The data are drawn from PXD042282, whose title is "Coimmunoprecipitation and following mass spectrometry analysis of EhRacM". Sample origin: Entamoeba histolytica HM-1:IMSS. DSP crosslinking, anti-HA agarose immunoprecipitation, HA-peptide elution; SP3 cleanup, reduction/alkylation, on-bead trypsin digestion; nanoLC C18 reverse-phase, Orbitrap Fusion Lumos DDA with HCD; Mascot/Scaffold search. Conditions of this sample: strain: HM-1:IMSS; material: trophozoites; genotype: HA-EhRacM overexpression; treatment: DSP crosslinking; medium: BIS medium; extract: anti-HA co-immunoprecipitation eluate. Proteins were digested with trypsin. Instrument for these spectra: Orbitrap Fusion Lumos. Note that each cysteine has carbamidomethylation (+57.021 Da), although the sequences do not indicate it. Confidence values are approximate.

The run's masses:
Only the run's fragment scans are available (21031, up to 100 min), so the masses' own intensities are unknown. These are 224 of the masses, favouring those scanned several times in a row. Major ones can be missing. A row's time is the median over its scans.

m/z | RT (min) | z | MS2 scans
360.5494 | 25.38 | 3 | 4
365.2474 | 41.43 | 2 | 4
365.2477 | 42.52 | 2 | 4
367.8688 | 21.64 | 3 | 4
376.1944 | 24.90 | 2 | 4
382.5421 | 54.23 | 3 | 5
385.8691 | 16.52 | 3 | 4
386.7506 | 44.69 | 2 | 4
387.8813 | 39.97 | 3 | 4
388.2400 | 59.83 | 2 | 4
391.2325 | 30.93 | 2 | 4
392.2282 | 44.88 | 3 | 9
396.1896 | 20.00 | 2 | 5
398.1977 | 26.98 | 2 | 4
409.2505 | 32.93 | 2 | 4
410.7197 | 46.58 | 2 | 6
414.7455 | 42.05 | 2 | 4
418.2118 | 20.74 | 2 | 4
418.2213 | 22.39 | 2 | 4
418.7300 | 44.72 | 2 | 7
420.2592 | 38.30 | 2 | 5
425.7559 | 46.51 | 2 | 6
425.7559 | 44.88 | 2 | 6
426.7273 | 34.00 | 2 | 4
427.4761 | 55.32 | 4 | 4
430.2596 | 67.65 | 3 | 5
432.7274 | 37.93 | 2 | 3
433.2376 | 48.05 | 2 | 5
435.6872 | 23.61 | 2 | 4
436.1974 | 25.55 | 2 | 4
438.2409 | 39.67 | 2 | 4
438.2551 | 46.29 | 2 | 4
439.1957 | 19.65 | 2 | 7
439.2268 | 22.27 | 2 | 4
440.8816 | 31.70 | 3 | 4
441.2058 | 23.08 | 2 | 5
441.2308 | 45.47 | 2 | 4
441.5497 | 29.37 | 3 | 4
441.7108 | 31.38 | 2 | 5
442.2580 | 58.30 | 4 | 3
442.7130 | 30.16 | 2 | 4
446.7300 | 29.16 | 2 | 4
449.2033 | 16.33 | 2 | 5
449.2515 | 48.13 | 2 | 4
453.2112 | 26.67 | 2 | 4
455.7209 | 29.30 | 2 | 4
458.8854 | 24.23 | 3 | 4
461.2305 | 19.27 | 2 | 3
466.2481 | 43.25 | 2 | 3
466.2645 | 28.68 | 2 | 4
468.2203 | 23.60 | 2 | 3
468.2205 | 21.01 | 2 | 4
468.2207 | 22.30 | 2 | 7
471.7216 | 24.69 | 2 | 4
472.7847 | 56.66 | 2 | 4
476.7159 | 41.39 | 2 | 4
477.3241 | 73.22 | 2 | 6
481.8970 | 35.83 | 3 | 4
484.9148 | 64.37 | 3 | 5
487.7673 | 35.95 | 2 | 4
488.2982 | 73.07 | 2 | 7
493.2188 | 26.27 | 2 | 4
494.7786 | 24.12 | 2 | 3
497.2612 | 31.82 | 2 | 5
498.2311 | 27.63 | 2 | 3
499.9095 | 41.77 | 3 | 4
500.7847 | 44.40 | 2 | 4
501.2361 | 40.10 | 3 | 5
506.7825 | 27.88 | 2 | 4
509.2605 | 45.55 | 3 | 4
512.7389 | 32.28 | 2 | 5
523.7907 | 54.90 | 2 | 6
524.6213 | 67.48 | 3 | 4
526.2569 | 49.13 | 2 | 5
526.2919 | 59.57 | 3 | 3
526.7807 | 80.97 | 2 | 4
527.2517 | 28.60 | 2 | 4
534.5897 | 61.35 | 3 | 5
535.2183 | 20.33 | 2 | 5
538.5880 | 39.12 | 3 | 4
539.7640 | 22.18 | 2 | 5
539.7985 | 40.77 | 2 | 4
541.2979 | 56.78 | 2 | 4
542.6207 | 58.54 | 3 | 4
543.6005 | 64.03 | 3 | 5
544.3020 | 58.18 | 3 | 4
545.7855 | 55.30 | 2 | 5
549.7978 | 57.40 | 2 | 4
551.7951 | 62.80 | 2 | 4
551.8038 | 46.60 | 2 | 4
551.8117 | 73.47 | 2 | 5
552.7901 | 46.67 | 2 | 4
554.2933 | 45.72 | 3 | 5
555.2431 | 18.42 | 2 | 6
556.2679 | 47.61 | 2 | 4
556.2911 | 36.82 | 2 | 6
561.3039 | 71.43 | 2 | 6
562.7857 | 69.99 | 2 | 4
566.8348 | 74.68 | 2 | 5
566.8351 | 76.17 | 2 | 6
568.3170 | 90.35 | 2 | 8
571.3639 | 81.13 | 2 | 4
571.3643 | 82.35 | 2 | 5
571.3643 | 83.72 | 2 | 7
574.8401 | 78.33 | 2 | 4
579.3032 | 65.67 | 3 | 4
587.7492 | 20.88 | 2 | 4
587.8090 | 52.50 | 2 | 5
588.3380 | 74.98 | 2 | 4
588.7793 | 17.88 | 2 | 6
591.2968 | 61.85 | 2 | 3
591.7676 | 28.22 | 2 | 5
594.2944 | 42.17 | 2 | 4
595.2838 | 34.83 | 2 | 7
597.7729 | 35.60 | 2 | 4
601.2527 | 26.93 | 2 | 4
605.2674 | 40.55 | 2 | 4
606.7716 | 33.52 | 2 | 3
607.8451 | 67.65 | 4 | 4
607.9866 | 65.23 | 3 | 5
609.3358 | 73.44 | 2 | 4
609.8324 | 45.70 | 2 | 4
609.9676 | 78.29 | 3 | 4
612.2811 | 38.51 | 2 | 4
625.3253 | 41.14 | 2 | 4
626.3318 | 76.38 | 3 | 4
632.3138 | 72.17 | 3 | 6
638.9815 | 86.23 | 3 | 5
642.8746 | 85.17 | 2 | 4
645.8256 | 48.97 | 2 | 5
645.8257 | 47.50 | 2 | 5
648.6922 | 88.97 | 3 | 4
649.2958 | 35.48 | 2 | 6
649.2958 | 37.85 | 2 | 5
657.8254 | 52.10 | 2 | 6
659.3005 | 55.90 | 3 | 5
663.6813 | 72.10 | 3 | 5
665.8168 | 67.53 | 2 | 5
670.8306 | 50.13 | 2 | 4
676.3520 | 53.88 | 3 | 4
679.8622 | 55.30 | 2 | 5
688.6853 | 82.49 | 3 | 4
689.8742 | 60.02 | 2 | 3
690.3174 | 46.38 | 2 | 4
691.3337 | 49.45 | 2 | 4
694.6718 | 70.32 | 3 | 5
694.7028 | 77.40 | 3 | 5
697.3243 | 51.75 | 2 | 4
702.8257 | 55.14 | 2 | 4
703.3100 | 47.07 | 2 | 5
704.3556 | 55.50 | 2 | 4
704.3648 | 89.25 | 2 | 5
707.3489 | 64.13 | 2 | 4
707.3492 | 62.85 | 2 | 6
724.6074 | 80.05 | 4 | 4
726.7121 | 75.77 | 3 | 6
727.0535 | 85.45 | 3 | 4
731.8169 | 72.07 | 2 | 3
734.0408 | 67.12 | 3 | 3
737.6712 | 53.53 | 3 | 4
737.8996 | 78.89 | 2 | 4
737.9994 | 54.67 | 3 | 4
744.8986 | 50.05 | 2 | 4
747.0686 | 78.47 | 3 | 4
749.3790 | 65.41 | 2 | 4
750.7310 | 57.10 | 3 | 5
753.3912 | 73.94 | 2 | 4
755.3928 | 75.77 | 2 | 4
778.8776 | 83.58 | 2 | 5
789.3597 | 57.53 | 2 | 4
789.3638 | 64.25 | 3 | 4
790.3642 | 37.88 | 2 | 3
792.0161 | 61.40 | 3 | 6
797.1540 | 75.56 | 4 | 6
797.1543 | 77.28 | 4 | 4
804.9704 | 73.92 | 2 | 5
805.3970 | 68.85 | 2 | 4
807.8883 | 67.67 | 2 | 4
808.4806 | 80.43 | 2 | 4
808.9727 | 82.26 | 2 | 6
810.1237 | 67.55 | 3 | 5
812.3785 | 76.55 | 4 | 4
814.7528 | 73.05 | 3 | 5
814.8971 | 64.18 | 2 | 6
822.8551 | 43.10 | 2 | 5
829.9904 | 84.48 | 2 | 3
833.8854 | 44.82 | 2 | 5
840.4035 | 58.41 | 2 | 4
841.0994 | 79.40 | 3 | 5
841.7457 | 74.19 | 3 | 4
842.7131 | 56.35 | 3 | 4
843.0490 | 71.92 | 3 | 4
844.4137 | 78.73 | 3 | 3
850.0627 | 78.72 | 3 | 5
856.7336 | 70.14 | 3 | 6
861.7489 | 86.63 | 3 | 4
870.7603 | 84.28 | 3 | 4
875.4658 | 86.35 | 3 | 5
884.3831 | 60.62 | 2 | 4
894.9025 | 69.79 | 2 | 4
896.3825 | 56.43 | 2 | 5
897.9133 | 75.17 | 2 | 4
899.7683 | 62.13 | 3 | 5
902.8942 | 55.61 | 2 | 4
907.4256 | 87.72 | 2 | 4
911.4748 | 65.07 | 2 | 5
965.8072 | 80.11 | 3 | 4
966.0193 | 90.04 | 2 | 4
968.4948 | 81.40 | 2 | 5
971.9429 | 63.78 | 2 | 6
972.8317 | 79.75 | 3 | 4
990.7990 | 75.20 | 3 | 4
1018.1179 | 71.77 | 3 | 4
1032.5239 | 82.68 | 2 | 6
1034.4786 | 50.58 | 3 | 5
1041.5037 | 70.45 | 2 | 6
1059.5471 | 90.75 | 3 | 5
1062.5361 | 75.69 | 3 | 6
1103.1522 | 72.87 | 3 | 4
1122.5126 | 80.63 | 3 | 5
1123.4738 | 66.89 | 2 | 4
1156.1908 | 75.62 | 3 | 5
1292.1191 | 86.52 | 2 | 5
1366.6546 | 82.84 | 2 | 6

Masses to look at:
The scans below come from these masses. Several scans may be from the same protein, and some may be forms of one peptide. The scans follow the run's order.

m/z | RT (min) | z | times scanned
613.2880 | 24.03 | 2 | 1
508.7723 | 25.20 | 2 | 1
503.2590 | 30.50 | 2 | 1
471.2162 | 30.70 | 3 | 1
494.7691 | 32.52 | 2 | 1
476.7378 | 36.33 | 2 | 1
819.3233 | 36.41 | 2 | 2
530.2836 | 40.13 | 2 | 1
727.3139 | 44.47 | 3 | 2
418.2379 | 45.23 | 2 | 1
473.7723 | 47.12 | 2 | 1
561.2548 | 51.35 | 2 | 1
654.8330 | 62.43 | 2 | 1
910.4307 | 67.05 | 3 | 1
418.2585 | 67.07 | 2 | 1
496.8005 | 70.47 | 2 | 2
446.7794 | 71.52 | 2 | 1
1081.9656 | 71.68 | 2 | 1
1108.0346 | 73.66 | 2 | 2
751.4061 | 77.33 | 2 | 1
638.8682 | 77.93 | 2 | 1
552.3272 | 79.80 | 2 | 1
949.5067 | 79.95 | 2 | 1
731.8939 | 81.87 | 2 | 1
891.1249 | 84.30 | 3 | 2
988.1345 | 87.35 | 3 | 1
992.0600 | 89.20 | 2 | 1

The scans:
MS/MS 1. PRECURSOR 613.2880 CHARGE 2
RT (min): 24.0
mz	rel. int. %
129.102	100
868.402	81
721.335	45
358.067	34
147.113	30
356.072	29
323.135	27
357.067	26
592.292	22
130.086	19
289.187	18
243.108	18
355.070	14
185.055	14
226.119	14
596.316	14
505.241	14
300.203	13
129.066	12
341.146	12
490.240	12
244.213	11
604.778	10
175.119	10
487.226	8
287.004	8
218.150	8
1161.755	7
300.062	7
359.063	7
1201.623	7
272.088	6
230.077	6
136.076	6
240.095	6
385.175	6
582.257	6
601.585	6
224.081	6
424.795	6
Interpretation: DNKFETSDAAK (secure, 99%)
Source protein: AIG1 family protein (EHI_144270, C4MB61)
Assignments: 147.113 y1, 218.150 y2, 289.187 y3, 592.292 y6, 721.335 y7, 868.402 y8, 230.077 b2, 505.241 b4, 129.102 y1-H2O, 130.086 y1-NH3, 490.240 y9-NH3^2, 341.146 b3-NH3, 487.226 b4-H2O, 604.778 p-NH3^2

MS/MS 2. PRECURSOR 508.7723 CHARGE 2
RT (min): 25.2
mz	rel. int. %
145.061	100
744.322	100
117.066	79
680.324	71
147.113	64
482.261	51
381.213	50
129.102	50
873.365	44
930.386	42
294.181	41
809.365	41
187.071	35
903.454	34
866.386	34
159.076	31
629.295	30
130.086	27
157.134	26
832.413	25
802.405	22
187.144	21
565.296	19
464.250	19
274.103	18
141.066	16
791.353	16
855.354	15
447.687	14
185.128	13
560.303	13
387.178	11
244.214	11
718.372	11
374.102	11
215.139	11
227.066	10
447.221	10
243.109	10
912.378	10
Interpretation: LANDQSAGIK (probable, 95%)
Source protein: HEAT repeat domain containing protein (EHI_068630, C4LU53)
Assignments: 147.113 y1, 718.372 y7, 832.413 y8, 903.454 y9, 185.128 b2, 629.295 b6, 129.102 y1-H2O, 130.086 y1-NH3, 157.134 a2
Probably co-isolated: SGEDM(ox)TSFK (2+, m/z 509.21): 145.061 b2, 274.103 b3, 294.181 y2, 381.213 y3, 482.261 y4, 744.322 y6, 873.365 y7, 930.386 y8

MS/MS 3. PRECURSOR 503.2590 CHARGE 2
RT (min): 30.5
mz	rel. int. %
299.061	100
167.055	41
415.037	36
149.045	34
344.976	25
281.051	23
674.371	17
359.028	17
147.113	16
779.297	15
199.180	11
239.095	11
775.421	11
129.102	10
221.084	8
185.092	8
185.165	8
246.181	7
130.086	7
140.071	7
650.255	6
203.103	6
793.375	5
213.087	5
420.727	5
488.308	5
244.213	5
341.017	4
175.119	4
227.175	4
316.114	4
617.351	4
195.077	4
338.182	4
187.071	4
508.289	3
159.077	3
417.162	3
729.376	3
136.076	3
Interpretation: ETTGEEIVK (secure, 99%)
Source protein: AIG1 family protein (EHI_144270, C4MB61)
Assignments: 147.113 y1, 246.181 y2, 488.308 y4, 617.351 y5, 674.371 y6, 775.421 y7, 129.102 y1-H2O, 130.086 y1-NH3, 213.087 b2-H2O, 203.103 a2

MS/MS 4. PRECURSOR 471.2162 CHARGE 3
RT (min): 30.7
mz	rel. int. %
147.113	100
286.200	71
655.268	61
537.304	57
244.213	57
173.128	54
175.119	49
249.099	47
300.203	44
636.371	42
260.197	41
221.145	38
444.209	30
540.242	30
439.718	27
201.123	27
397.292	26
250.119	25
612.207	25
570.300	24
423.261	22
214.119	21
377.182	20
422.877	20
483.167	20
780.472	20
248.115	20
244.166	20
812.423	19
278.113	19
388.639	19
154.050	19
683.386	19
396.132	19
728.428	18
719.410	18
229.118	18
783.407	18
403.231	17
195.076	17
Interpretation: QHM(ox)SEM(ox)VNYIK (secure, 99%)
Source protein: AIG1 family protein (EHI_144270, C4MB61)
Assignments: 147.113 y1, 260.197 y2, 423.261 y3, 537.304 y4, 636.371 y5, 783.407 y6, 388.639 b6^2, 719.410 y6-CH4SO, 248.115 b2-H2O, 249.099 b2-NH3, 396.132 b3-NH3, 483.167 b4-NH3, 612.207 b5-NH3, 377.182 int. VNY

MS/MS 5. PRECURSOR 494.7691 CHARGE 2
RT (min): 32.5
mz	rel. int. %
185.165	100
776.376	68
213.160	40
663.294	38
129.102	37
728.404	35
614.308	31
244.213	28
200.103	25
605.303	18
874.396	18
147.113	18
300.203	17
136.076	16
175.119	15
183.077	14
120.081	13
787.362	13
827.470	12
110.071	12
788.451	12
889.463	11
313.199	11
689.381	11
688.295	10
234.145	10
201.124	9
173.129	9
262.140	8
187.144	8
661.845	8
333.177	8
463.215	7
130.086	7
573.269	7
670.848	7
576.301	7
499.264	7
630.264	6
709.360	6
Interpretation: VLISNEADK (secure, 99%)
Source protein: HEAT repeat domain containing protein (EHI_068630, C4LU53)
Assignments: 147.113 y1, 262.140 y2, 333.177 y3, 663.294 y6, 776.376 y7, 889.463 y8, 213.160 b2, 129.102 y1-H2O, 130.086 y1-NH3, 185.165 a2, 173.129 int. IS-CO, 201.124 int. IS
Probably co-isolated: AQVILNDSK (2+, m/z 494.28): 200.103 b2, 234.145 y2, 463.215 y4, 576.301 y5, 689.381 y6, 788.451 y7

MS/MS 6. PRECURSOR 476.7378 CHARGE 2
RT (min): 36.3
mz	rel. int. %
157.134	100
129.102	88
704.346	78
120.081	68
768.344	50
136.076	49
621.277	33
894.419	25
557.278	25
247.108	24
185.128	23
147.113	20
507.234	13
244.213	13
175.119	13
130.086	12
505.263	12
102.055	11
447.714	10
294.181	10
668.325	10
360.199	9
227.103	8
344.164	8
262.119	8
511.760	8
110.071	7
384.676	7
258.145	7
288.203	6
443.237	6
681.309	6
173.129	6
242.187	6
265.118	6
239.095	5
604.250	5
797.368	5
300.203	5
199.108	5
Interpretation: AIFNM(ox)NAR (secure, 99%)
Source protein: Cysteine proteinase 1 (CP1, Q01957)
Assignments: 175.119 y1, 360.199 y3, 507.234 y4, 621.277 y5, 768.344 y6, 384.676 y6^2, 185.128 b2, 443.237 y4-CH4SO, 557.278 y5-CH4SO, 604.250 y5-NH3, 704.346 y6-CH4SO, 157.134 a2, 120.081 imm F
Probably co-isolated: EYLKPEYTQEK (3+, m/z 476.57): 147.113 y1, 505.263 y4, 668.325 y5, 797.368 y6, 894.419 y7

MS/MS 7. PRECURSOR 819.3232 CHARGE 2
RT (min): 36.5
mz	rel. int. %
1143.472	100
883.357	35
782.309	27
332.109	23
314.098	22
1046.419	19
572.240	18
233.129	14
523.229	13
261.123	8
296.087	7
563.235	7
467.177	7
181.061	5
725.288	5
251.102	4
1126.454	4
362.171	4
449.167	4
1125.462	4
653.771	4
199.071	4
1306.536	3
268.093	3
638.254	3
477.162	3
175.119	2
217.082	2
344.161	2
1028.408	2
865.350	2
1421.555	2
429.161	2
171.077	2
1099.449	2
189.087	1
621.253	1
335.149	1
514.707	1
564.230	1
Interpretation: ESDYPYTGSDSTCR (secure, 99%)
Source protein: Cysteine proteinase 1 (CP1, Q01957)
Assignments: 175.119 y1, 335.149 y2, 523.229 y4, 638.254 y5, 725.288 y6, 782.309 y7, 883.357 y8, 1046.419 y9, 1143.472 y10, 572.240 y10^2, 1306.536 y11, 653.771 y11^2, 1421.555 y12, 217.082 b2, 332.109 b3, 865.350 y8-H2O, 1028.408 y9-H2O, 514.707 y9-H2O^2, 1125.462 y10-H2O, 1126.454 y10-NH3, 563.235 y10-H2O^2, 199.071 b2-H2O, 314.098 b3-H2O, 477.162 b4-H2O, 189.087 a2, 233.129 int. YP-CO, 261.123 int. YP, 344.161 int. PYT-H2O, 362.171 int. PYT, 621.253 int. PYTGSD

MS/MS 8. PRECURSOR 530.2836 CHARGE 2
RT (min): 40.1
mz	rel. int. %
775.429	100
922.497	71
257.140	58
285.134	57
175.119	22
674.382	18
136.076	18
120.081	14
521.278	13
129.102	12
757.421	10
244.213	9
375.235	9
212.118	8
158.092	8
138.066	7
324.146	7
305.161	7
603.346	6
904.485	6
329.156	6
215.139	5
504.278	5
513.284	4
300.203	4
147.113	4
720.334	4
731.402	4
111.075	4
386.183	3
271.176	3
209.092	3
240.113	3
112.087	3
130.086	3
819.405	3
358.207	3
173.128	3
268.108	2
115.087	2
Interpretation: HFTAVESLR (secure, 99%)
Source protein: Cysteine proteinase 1 (CP1, Q01957)
Assignments: 175.119 y1, 375.235 y3, 504.278 y4, 603.346 y5, 674.382 y6, 775.429 y7, 922.497 y8, 285.134 b2, 386.183 b3, 158.092 y1-NH3, 271.176 y2-NH3, 358.207 y3-NH3, 757.421 y7-H2O, 904.485 y8-H2O, 257.140 a2, 521.278 p-H2O^2, 112.087 imm R-NH3, 120.081 imm F

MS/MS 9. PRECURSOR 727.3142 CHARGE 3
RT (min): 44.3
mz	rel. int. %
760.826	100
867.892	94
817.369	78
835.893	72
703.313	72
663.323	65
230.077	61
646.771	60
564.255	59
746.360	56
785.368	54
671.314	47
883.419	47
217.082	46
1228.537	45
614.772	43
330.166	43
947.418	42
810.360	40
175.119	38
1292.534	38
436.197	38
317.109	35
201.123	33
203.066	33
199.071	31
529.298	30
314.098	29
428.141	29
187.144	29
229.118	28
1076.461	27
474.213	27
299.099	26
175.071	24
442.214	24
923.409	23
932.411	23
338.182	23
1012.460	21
Interpretation: GGDSETLDLSEEHM(ox)VQCTR (secure, 99%)
Source protein: Cysteine proteinase 1 (CP1, Q01957)
Assignments: 175.119 y1, 436.197 y3, 564.255 y4, 663.323 y5, 810.360 y6, 947.418 y7, 474.213 y7^2, 1076.461 y8, 1292.534 y10, 646.771 y10^2, 703.313 y11^2, 760.826 y12^2, 817.369 y13^2, 867.892 y14^2, 932.411 y15^2, 230.077 b3, 317.109 b4, 746.360 y6-CH4SO, 883.419 y7-CH4SO, 442.214 y7-CH4SO^2, 1012.460 y8-CH4SO, 1228.537 y10-CH4SO, 614.772 y10-CH4SO^2, 671.314 y11-CH4SO^2, 785.368 y13-CH4SO^2, 835.893 y14-CH4SO^2, 923.409 y15-H2O^2, 299.099 b4-H2O, 428.141 b5-H2O, 175.071 int. DS-CO, 199.071 int. SE-H2O, 201.123 int. LS, 203.066 int. DS, 217.082 int. SE, 229.118 int. LD, 330.166 int. TLD

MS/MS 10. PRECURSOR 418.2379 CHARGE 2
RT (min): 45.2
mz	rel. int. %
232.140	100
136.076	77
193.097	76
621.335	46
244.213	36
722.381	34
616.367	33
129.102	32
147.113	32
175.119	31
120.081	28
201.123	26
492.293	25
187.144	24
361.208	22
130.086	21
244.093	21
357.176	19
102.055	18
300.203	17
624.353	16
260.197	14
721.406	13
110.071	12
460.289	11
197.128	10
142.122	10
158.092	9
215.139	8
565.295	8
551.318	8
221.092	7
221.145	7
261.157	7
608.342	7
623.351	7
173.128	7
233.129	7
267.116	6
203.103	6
Interpretation: LTEAVFR (secure, 98%)
Source protein: HEAT repeat domain containing protein (EHI_068630, C4LU53)
Assignments: 175.119 y1, 492.293 y4, 621.335 y5, 722.381 y6, 215.139 b2, 158.092 y1-NH3, 197.128 b2-H2O, 187.144 a2, 102.055 imm E, 120.081 imm F

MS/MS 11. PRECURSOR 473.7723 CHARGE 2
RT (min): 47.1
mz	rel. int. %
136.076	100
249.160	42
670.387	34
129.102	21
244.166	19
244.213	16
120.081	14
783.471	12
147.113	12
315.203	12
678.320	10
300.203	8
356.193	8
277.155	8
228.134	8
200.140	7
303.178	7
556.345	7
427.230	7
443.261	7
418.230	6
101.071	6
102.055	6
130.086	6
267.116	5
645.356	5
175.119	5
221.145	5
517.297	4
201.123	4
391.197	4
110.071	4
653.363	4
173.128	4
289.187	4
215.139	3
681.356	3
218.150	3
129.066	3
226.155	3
Interpretation: YLNIQAPK (secure, 99%)
Source protein: Cysteine proteinase 1 (CP1, Q01957)
Assignments: 147.113 y1, 244.166 y2, 315.203 y3, 443.261 y4, 556.345 y5, 670.387 y6, 783.471 y7, 277.155 b2, 391.197 b3, 129.102 y1-H2O, 130.086 y1-NH3, 226.155 y2-H2O, 653.363 y6-NH3, 249.160 a2, 200.140 int. LN-CO, 228.134 int. LN, 356.193 int. NIQ, 427.230 int. NIQA, 101.071 imm Q, 136.076 imm Y

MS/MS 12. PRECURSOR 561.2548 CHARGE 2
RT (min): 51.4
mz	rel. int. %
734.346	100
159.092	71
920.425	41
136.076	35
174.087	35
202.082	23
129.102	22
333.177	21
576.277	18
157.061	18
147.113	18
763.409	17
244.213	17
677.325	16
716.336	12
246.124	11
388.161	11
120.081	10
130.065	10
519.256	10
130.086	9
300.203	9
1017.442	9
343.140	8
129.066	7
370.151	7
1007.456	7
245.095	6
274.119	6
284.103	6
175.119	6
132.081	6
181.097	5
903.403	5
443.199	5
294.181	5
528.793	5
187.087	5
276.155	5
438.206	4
Interpretation: NSWGTGWGEK (secure, 99%)
Source protein: Cysteine proteinase 1 (CP1, Q01957)
Assignments: 147.113 y1, 276.155 y2, 333.177 y3, 519.256 y4, 576.277 y5, 677.325 y6, 734.346 y7, 920.425 y8, 1007.456 y9, 202.082 b2, 388.161 b3, 129.102 y1-H2O, 130.086 y1-NH3, 716.336 y7-H2O, 903.403 y8-NH3, 370.151 b3-H2O, 174.087 a2, 246.124 int. SW-CO, 274.119 int. SW, 159.092 imm W

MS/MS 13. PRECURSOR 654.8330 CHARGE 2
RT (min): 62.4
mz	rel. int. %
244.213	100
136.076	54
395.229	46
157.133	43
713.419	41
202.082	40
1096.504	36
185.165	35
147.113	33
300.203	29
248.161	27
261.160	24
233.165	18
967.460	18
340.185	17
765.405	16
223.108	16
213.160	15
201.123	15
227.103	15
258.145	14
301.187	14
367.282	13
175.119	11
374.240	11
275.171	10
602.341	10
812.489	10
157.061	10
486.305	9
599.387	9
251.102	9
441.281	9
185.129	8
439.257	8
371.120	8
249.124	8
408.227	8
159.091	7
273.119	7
Interpretation: LVESDYGWIAR (secure, 99%)
Source protein: HEAT repeat domain containing protein (EHI_068630, C4LU53)
Assignments: 175.119 y1, 602.341 y5, 765.405 y6, 967.460 y8, 1096.504 y9, 213.160 b2, 185.165 a2, 136.076 imm Y, 159.091 imm W

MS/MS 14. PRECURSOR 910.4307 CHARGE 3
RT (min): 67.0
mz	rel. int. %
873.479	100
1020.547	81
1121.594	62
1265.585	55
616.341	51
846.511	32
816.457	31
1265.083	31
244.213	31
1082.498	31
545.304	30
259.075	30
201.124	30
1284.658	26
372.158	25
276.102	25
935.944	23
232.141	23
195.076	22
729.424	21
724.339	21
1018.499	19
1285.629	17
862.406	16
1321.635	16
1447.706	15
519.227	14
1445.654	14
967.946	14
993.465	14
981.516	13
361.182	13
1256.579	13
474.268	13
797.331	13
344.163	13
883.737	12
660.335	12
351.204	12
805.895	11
Interpretation: VTPIRDQGNCGSCYTFGSIAALEGR (secure, 99%)
Source protein: Cysteine proteinase 1 (CP1, Q01957)
Assignments: 232.141 y2, 361.182 y3, 474.268 y4, 545.304 y5, 616.341 y6, 729.424 y7, 816.457 y8, 873.479 y9, 1020.547 y10, 1121.594 y11, 1284.658 y12, 1265.083 y23^2, 201.124 b2, 981.516 b9, 1256.579 y23-NH3^2, 1265.585 y23^2 13C

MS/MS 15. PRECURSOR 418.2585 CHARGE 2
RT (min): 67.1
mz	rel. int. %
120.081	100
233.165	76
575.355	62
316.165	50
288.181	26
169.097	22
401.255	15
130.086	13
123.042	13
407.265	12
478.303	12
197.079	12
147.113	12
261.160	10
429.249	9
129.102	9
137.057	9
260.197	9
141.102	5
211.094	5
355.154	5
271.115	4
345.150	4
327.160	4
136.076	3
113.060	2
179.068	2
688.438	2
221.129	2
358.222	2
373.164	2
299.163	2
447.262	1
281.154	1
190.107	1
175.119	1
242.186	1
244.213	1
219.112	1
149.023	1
Interpretation: FLPAFIK (secure, 99%)
Source protein: AIG1 family protein (EHI_144270, C4MB61)
Assignments: 147.113 y1, 260.197 y2, 407.265 y3, 478.303 y4, 575.355 y5, 288.181 y5^2, 688.438 y6, 261.160 b2, 429.249 b4, 129.102 y1-H2O, 130.086 y1-NH3, 242.186 y2-H2O, 233.165 a2, 401.255 a4, 141.102 int. PA-CO, 169.097 int. PA, 219.112 int. AF, 316.165 int. PAF, 120.081 imm F

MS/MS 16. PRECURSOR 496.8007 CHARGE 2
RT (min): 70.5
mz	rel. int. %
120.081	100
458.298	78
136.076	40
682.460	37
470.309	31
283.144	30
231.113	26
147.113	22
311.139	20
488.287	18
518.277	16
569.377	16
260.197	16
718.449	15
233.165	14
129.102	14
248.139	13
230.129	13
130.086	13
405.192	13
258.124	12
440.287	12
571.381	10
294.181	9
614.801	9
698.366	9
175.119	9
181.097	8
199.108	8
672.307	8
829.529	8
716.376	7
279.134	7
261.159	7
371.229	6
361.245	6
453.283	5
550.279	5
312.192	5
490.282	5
Interpretation: YFLVPVVR (secure, 99%)
Source protein: HEAT repeat domain containing protein (EHI_068630, C4LU53)
Assignments: 175.119 y1, 470.309 y4, 569.377 y5, 682.460 y6, 829.529 y7, 311.139 b2, 453.283 y4-NH3, 283.144 a2, 488.287 p-NH3^2, 233.165 int. FL-CO, 261.159 int. FL, 120.081 imm F, 136.076 imm Y

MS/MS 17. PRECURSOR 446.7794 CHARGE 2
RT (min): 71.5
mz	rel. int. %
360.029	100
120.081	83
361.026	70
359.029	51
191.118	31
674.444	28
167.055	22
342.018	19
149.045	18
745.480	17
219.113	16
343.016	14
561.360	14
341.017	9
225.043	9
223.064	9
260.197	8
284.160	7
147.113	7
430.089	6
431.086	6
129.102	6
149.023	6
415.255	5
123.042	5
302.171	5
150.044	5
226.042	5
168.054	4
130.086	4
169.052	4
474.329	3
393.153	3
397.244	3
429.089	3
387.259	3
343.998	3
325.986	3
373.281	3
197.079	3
Interpretation: FALSTLLK (secure, 99%)
Source protein: HEAT repeat domain containing protein (EHI_068630, C4LU53)
Assignments: 147.113 y1, 260.197 y2, 373.281 y3, 474.329 y4, 561.360 y5, 674.444 y6, 745.480 y7, 219.113 b2, 129.102 y1-H2O, 130.086 y1-NH3, 191.118 a2, 284.160 int. LST-H2O, 302.171 int. LST, 415.255 int. LSTL, 120.081 imm F

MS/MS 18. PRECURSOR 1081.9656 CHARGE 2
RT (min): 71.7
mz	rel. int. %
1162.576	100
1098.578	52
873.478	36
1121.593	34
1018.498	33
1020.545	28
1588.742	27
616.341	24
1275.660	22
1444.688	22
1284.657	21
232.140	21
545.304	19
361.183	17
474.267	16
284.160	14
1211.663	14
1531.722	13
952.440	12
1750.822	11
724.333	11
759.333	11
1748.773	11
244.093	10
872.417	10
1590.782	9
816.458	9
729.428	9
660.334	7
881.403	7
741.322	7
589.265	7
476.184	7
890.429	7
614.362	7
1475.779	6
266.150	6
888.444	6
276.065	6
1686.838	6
Relative to scan 14, this peptide measures about 566.35 Da lighter. Shared peaks include scan 14's y5, y6, y7, y8, y9, y10, y11 and y12.
Interpretation: DQGNCGSCYTFGSIAALEGR (secure, 99%)
Source protein: Cysteine proteinase 1 (CP1, Q01957)
Assignments: 232.140 y2, 361.183 y3, 474.267 y4, 545.304 y5, 616.341 y6, 729.428 y7, 816.458 y8, 873.478 y9, 1020.545 y10, 1121.593 y11, 1284.657 y12, 1444.688 y13, 1531.722 y14, 1588.742 y15, 1748.773 y16, 244.093 b2

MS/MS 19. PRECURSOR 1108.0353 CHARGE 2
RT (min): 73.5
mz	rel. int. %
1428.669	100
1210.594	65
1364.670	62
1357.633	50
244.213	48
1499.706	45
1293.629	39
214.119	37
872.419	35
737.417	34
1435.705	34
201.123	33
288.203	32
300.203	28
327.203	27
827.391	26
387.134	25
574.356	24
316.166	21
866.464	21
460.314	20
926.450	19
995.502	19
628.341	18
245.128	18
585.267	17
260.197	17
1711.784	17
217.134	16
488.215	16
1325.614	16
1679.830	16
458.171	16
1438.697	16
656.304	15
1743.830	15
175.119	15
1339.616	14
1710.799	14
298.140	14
Interpretation: LSVDGPFAAM(ox)TNEEYNSLLK (secure, 99%)
Source protein: Cysteine proteinase 1 (CP1, Q01957)
Assignments: 260.197 y2, 460.314 y4, 574.356 y5, 737.417 y6, 866.464 y7, 995.502 y8, 1210.594 y10, 1357.633 y11, 1428.669 y12, 1499.706 y13, 1743.830 y15, 872.419 y15^2, 201.123 b2, 1293.629 y11-CH4SO, 1339.616 y11-H2O, 1364.670 y12-CH4SO, 1435.705 y13-CH4SO, 1679.830 y15-CH4SO, 217.134 int. PF-CO, 245.128 int. PF, 316.166 int. PFA

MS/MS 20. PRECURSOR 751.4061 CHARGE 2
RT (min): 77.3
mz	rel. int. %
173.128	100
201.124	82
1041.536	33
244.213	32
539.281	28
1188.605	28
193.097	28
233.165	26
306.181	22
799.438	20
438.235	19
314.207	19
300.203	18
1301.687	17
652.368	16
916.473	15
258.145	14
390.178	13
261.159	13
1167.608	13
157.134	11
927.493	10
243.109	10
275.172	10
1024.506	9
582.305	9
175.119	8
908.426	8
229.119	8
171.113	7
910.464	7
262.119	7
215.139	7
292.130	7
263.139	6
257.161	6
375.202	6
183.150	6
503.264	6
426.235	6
Interpretation: SILFNQFLTYQK (secure, 99%)
Source protein: HEAT repeat domain containing protein (EHI_068630, C4LU53)
Assignments: 275.172 y2, 438.235 y3, 539.281 y4, 652.368 y5, 799.438 y6, 927.493 y7, 1041.536 y8, 1188.605 y9, 1301.687 y10, 201.124 b2, 314.207 b3, 257.161 y2-H2O, 258.145 y2-NH3, 910.464 y7-NH3, 1024.506 y8-NH3, 173.128 a2, 215.139 int. LT, 233.165 int. LF-CO, 243.109 int. NQ, 261.159 int. LF, 262.119 int. FN, 292.130 int. YQ, 375.202 int. LFN, 390.178 int. FNQ, 503.264 int. LFNQ

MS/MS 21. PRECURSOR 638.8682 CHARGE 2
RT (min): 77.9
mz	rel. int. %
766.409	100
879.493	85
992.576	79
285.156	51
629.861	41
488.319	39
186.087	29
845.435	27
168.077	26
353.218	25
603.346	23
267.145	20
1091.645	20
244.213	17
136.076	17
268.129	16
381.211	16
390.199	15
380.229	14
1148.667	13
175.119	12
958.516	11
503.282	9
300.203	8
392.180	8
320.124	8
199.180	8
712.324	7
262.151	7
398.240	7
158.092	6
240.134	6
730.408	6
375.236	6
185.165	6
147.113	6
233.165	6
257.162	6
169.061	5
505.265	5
Interpretation: QGVIIYDLLSR (secure, 99%)
Source protein: WD repeat-containing protein 75 second beta-propeller domain-containing protein (EHI_069460, C4LWN4)
Assignments: 175.119 y1, 262.151 y2, 375.236 y3, 488.319 y4, 603.346 y5, 766.409 y6, 879.493 y7, 992.576 y8, 1091.645 y9, 1148.667 y10, 186.087 b2, 285.156 b3, 398.240 b4, 168.077 b2-H2O, 169.061 b2-NH3, 267.145 b3-H2O, 268.129 b3-NH3, 380.229 b4-H2O, 381.211 b4-NH3, 158.092 a2, 257.162 a3, 629.861 p-H2O^2, 392.180 int. IYD, 505.265 int. IIYD, 136.076 imm Y
Probably co-isolated: GDFLDNLIGGEK (2+, m/z 639.32): 147.113 y1, 320.124 b3, 390.199 y4, 503.282 y5, 730.408 y7, 845.435 y8, 958.516 y9

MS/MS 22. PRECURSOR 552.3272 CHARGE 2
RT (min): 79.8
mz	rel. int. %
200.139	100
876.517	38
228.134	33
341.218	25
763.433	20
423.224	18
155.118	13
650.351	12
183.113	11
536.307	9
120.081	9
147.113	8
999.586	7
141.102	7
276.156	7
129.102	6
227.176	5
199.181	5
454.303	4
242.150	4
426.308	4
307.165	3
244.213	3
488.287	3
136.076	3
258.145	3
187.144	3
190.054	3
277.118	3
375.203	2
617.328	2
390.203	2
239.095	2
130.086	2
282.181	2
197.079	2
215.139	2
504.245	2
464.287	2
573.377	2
Interpretation: NILLNIFEK (secure, 99%)
Source protein: HEAT repeat domain containing protein (EHI_068630, C4LU53)
Assignments: 147.113 y1, 276.156 y2, 423.224 y3, 536.307 y4, 650.351 y5, 763.433 y6, 876.517 y7, 228.134 b2, 341.218 b3, 454.303 b4, 129.102 y1-H2O, 130.086 y1-NH3, 258.145 y2-H2O, 200.139 a2, 426.308 a4, 199.181 int. IL-CO, 227.176 int. IL, 277.118 int. FE, 375.203 int. NIF, 390.203 int. IFE, 488.287 int. LNIF, 504.245 int. NIFE, 120.081 imm F

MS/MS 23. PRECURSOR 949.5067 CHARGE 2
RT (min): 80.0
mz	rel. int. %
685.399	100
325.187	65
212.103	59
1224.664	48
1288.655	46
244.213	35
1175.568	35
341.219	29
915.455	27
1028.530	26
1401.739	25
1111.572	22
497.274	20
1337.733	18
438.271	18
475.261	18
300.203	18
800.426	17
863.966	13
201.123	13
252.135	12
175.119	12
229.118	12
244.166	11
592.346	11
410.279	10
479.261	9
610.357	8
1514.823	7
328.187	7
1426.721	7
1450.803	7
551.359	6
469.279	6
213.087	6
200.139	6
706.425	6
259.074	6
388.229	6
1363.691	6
Interpretation: ATPNLILM(ox)LDDPISNVR (secure, 99%)
Source protein: HEAT repeat domain containing protein (EHI_068630, C4LU53)
Assignments: 175.119 y1, 388.229 y3, 475.261 y4, 685.399 y6, 800.426 y7, 915.455 y8, 1028.530 y9, 1175.568 y10, 1288.655 y11, 1401.739 y12, 1514.823 y13, 497.274 b5, 610.357 b6, 1111.572 y10-CH4SO, 1224.664 y11-CH4SO, 1337.733 y12-CH4SO, 252.135 b3-H2O, 479.261 b5-H2O, 592.346 b6-H2O, 469.279 a5, 201.123 int. IS, 212.103 int. PN, 213.087 int. DP, 229.118 int. LD, 325.187 int. PNL, 341.219 int. NLI, 438.271 int. PNLI, 551.359 int. PNLIL

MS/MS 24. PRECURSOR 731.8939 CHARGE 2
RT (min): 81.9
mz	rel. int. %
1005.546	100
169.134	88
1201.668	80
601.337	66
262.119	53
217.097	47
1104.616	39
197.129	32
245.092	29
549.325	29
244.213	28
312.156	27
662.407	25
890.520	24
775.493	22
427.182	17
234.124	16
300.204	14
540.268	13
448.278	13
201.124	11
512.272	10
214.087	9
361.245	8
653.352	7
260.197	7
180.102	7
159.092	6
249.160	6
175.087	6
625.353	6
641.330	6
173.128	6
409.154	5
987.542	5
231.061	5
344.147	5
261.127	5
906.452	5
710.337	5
Interpretation: FNPVDDLLTSTLK (secure, 99%)
Source protein: Axoneme associated protein (EHI_117850, C4LYW9)
Assignments: 260.197 y2, 361.245 y3, 448.278 y4, 549.325 y5, 662.407 y6, 775.493 y7, 890.520 y8, 1005.546 y9, 1104.616 y10, 1201.668 y11, 601.337 y11^2, 262.119 b2, 987.542 y9-H2O, 245.092 b2-NH3, 234.124 a2, 169.134 int. PV-CO, 197.129 int. PV, 231.061 int. DD, 312.156 int. PVD, 344.147 int. DDL, 427.182 int. PVDD, 540.268 int. PVDDL, 653.352 int. PVDDLL

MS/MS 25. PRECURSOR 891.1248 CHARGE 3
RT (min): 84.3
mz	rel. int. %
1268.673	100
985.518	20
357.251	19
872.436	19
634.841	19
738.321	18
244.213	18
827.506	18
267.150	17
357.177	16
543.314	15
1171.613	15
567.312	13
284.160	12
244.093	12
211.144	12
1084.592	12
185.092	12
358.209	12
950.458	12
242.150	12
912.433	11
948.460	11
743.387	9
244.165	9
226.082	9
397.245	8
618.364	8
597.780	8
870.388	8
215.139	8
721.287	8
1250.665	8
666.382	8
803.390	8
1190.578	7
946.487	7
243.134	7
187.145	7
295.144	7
Interpretation: FFQSNNPIIENVPSVIEEAGEPIK (secure, 99%)
Source protein: Protein kinase, putative (EHI_110010, C4M3L9)
Assignments: 357.251 y3, 543.314 y5, 743.387 y7, 872.436 y8, 985.518 y9, 1084.592 y10, 1171.613 y11, 1268.673 y12, 634.841 y12^2, 295.144 b2, 738.321 b6, 948.460 b8, 1190.578 b10, 1250.665 y12-H2O, 721.287 b6-NH3, 267.150 a2, 185.092 int. PS, 211.144 int. PI, 215.139 int. IE-CO, 226.082 int. EN-H2O, 243.134 int. IE, 244.093 int. EN, 284.160 int. VPS, 357.177 int. IEN, 397.245 int. PSVI, 567.312 int. PIIEN, 666.382 int. PIIENV

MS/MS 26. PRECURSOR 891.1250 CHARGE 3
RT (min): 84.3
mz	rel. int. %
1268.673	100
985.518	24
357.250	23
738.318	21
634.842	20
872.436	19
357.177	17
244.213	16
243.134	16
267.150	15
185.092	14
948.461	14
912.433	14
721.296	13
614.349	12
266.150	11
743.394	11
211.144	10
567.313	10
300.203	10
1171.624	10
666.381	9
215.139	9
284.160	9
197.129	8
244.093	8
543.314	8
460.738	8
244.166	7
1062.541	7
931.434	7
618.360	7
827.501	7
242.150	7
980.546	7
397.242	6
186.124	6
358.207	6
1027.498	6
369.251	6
The same precursor as scan 25 and at about the same time. Recurring here: that scan's y3, y5, y7, y8, y9, y11, y12 and y12^2.
Interpretation: FFQSNNPIIENVPSVIEEAGEPIK (probable, 90%)
Source protein: Protein kinase, putative (EHI_110010, C4M3L9)
Assignments: 357.250 y3, 543.314 y5, 614.349 y6, 743.394 y7, 872.436 y8, 985.518 y9, 1171.624 y11, 1268.673 y12, 634.842 y12^2, 738.318 b6, 948.461 b8, 721.296 b6-NH3, 931.434 b8-NH3, 267.150 a2, 185.092 int. PS, 197.129 int. VP, 211.144 int. PI, 215.139 int. IE-CO, 243.134 int. IE, 244.093 int. EN, 266.150 int. VPS-H2O, 284.160 int. VPS, 357.177 int. IEN, 397.242 int. PSVI, 567.313 int. PIIEN, 666.381 int. PIIENV

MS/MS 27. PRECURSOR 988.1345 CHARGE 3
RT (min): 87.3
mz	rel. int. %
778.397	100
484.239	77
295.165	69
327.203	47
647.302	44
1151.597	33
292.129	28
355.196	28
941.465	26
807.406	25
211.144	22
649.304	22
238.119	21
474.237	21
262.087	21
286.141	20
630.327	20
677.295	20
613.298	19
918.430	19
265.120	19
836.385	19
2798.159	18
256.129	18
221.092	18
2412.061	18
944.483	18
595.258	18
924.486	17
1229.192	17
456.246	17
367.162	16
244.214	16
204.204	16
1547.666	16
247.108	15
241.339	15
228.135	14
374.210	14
Interpretation: GYINM(ox)VIEGNTCGVATDPLYPTGVEYL (probable, 90%)
Source protein: Cysteine proteinase 1 (CP1, Q01957)
Assignments: 295.165 y2, 778.397 y7, 941.465 y8, 1151.597 y10, 221.092 b2, 595.258 b5, 807.406 b7, 630.327 b6-CH4SO, 677.295 b6-NH3, 918.430 b8-H2O, 228.135 int. GVA, 238.119 int. PTG-H2O, 256.129 int. PTG, 286.141 int. GVE, 355.196 int. PTGV, 374.210 int. PLY, 474.237 int. INM(ox)V, 484.239 int. PTGVE, 647.302 int. PTGVEY

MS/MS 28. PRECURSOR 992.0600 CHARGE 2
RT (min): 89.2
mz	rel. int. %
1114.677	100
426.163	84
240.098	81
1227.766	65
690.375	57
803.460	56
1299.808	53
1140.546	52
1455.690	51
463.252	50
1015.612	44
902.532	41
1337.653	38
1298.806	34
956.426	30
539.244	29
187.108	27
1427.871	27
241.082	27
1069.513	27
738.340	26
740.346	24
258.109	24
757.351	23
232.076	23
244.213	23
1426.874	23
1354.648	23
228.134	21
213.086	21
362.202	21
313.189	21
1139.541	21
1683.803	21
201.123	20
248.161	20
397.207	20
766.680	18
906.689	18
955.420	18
Interpretation: EQEGLQAIVIVLNITNTK (secure, 99%)
Source protein: AIG1 family protein (EHI_144270, C4MB61)
Assignments: 248.161 y2, 362.202 y3, 463.252 y4, 690.375 y6, 803.460 y7, 902.532 y8, 1015.612 y9, 1114.677 y10, 1227.766 y11, 1298.806 y12, 1426.874 y13, 258.109 b2, 240.098 b2-H2O, 241.082 b2-NH3, 426.163 b4-H2O, 539.244 b5-H2O, 738.340 b7-H2O, 228.134 int. LN, 313.189 int. LQA, 1299.808 y12 13C, 1427.871 y13 13C

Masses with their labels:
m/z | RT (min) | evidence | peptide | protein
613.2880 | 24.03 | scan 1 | DNKFETSDAAK | AIG1 family protein (C4MB61)
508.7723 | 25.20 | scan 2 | LANDQSAGIK | HEAT repeat domain containing protein (C4LU53)
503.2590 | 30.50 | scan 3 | ETTGEEIVK | AIG1 family protein (C4MB61)
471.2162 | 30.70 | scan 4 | QHM(ox)SEM(ox)VNYIK | AIG1 family protein (C4MB61)
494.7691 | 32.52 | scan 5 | VLISNEADK | HEAT repeat domain containing protein (C4LU53)
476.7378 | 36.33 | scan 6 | AIFNM(ox)NAR | CP1
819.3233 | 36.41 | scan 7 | ESDYPYTGSDSTCR | CP1
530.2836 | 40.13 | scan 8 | HFTAVESLR | CP1
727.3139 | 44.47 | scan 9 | GGDSETLDLSEEHM(ox)VQCTR | CP1
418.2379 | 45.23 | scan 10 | LTEAVFR | HEAT repeat domain containing protein (C4LU53)
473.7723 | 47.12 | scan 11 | YLNIQAPK | CP1
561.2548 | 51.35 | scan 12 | NSWGTGWGEK | CP1
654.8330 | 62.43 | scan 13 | LVESDYGWIAR | HEAT repeat domain containing protein (C4LU53)
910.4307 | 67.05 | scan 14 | VTPIRDQGNCGSCYTFGSIAALEGR | CP1
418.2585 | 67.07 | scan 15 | FLPAFIK | AIG1 family protein (C4MB61)
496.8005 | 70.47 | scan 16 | YFLVPVVR | HEAT repeat domain containing protein (C4LU53)
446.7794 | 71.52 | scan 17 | FALSTLLK | HEAT repeat domain containing protein (C4LU53)
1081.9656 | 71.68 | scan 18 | DQGNCGSCYTFGSIAALEGR | CP1
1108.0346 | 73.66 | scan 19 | LSVDGPFAAM(ox)TNEEYNSLLK | CP1
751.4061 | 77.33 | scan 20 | SILFNQFLTYQK | HEAT repeat domain containing protein (C4LU53)
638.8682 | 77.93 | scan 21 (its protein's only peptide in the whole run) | QGVIIYDLLSR | WD repeat-containing protein 75 second beta-propeller domain-containing protein (C4LWN4) (rests on one peptide)
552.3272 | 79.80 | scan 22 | NILLNIFEK | HEAT repeat domain containing protein (C4LU53)
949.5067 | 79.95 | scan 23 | ATPNLILM(ox)LDDPISNVR | HEAT repeat domain containing protein (C4LU53)
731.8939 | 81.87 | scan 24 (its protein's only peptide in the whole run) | FNPVDDLLTSTLK | Axoneme associated protein (C4LYW9) (rests on one peptide)
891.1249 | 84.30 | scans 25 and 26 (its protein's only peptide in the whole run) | FFQSNNPIIENVPSVIEEAGEPIK | Protein kinase, putative (C4M3L9) (rests on one peptide)
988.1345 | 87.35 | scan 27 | GYINM(ox)VIEGNTCGVATDPLYPTGVEYL | CP1
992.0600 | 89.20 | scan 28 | EQEGLQAIVIVLNITNTK | AIG1 family protein (C4MB61)

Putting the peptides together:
- Scans 1, 3, 4, 15 and 28: 5 peptides of AIG1 family protein (EHI_144270, C4MB61). These scans cover residues 37-47, 85-113, 165-171 and 175-183 of its 287 residues.
- Scans 2, 5, 10, 13, 16, 17, 20, 22 and 23: 9 peptides of HEAT repeat domain containing protein (EHI_068630, C4LU53). These scans cover residues 32-47, 121-128, 152-162, 349-367, 452-463, 490-506 and 525-532 of its 551 residues.
- Scans 6, 7, 8, 9, 11, 12, 14, 18, 19 and 27: 10 peptides of Cysteine proteinase 1 (CP1, Q01957). These scans cover residues 26-34, 37-44, 57-76, 89-96, 106-130, 136-154, 181-194 and 279-315 of its 315 residues.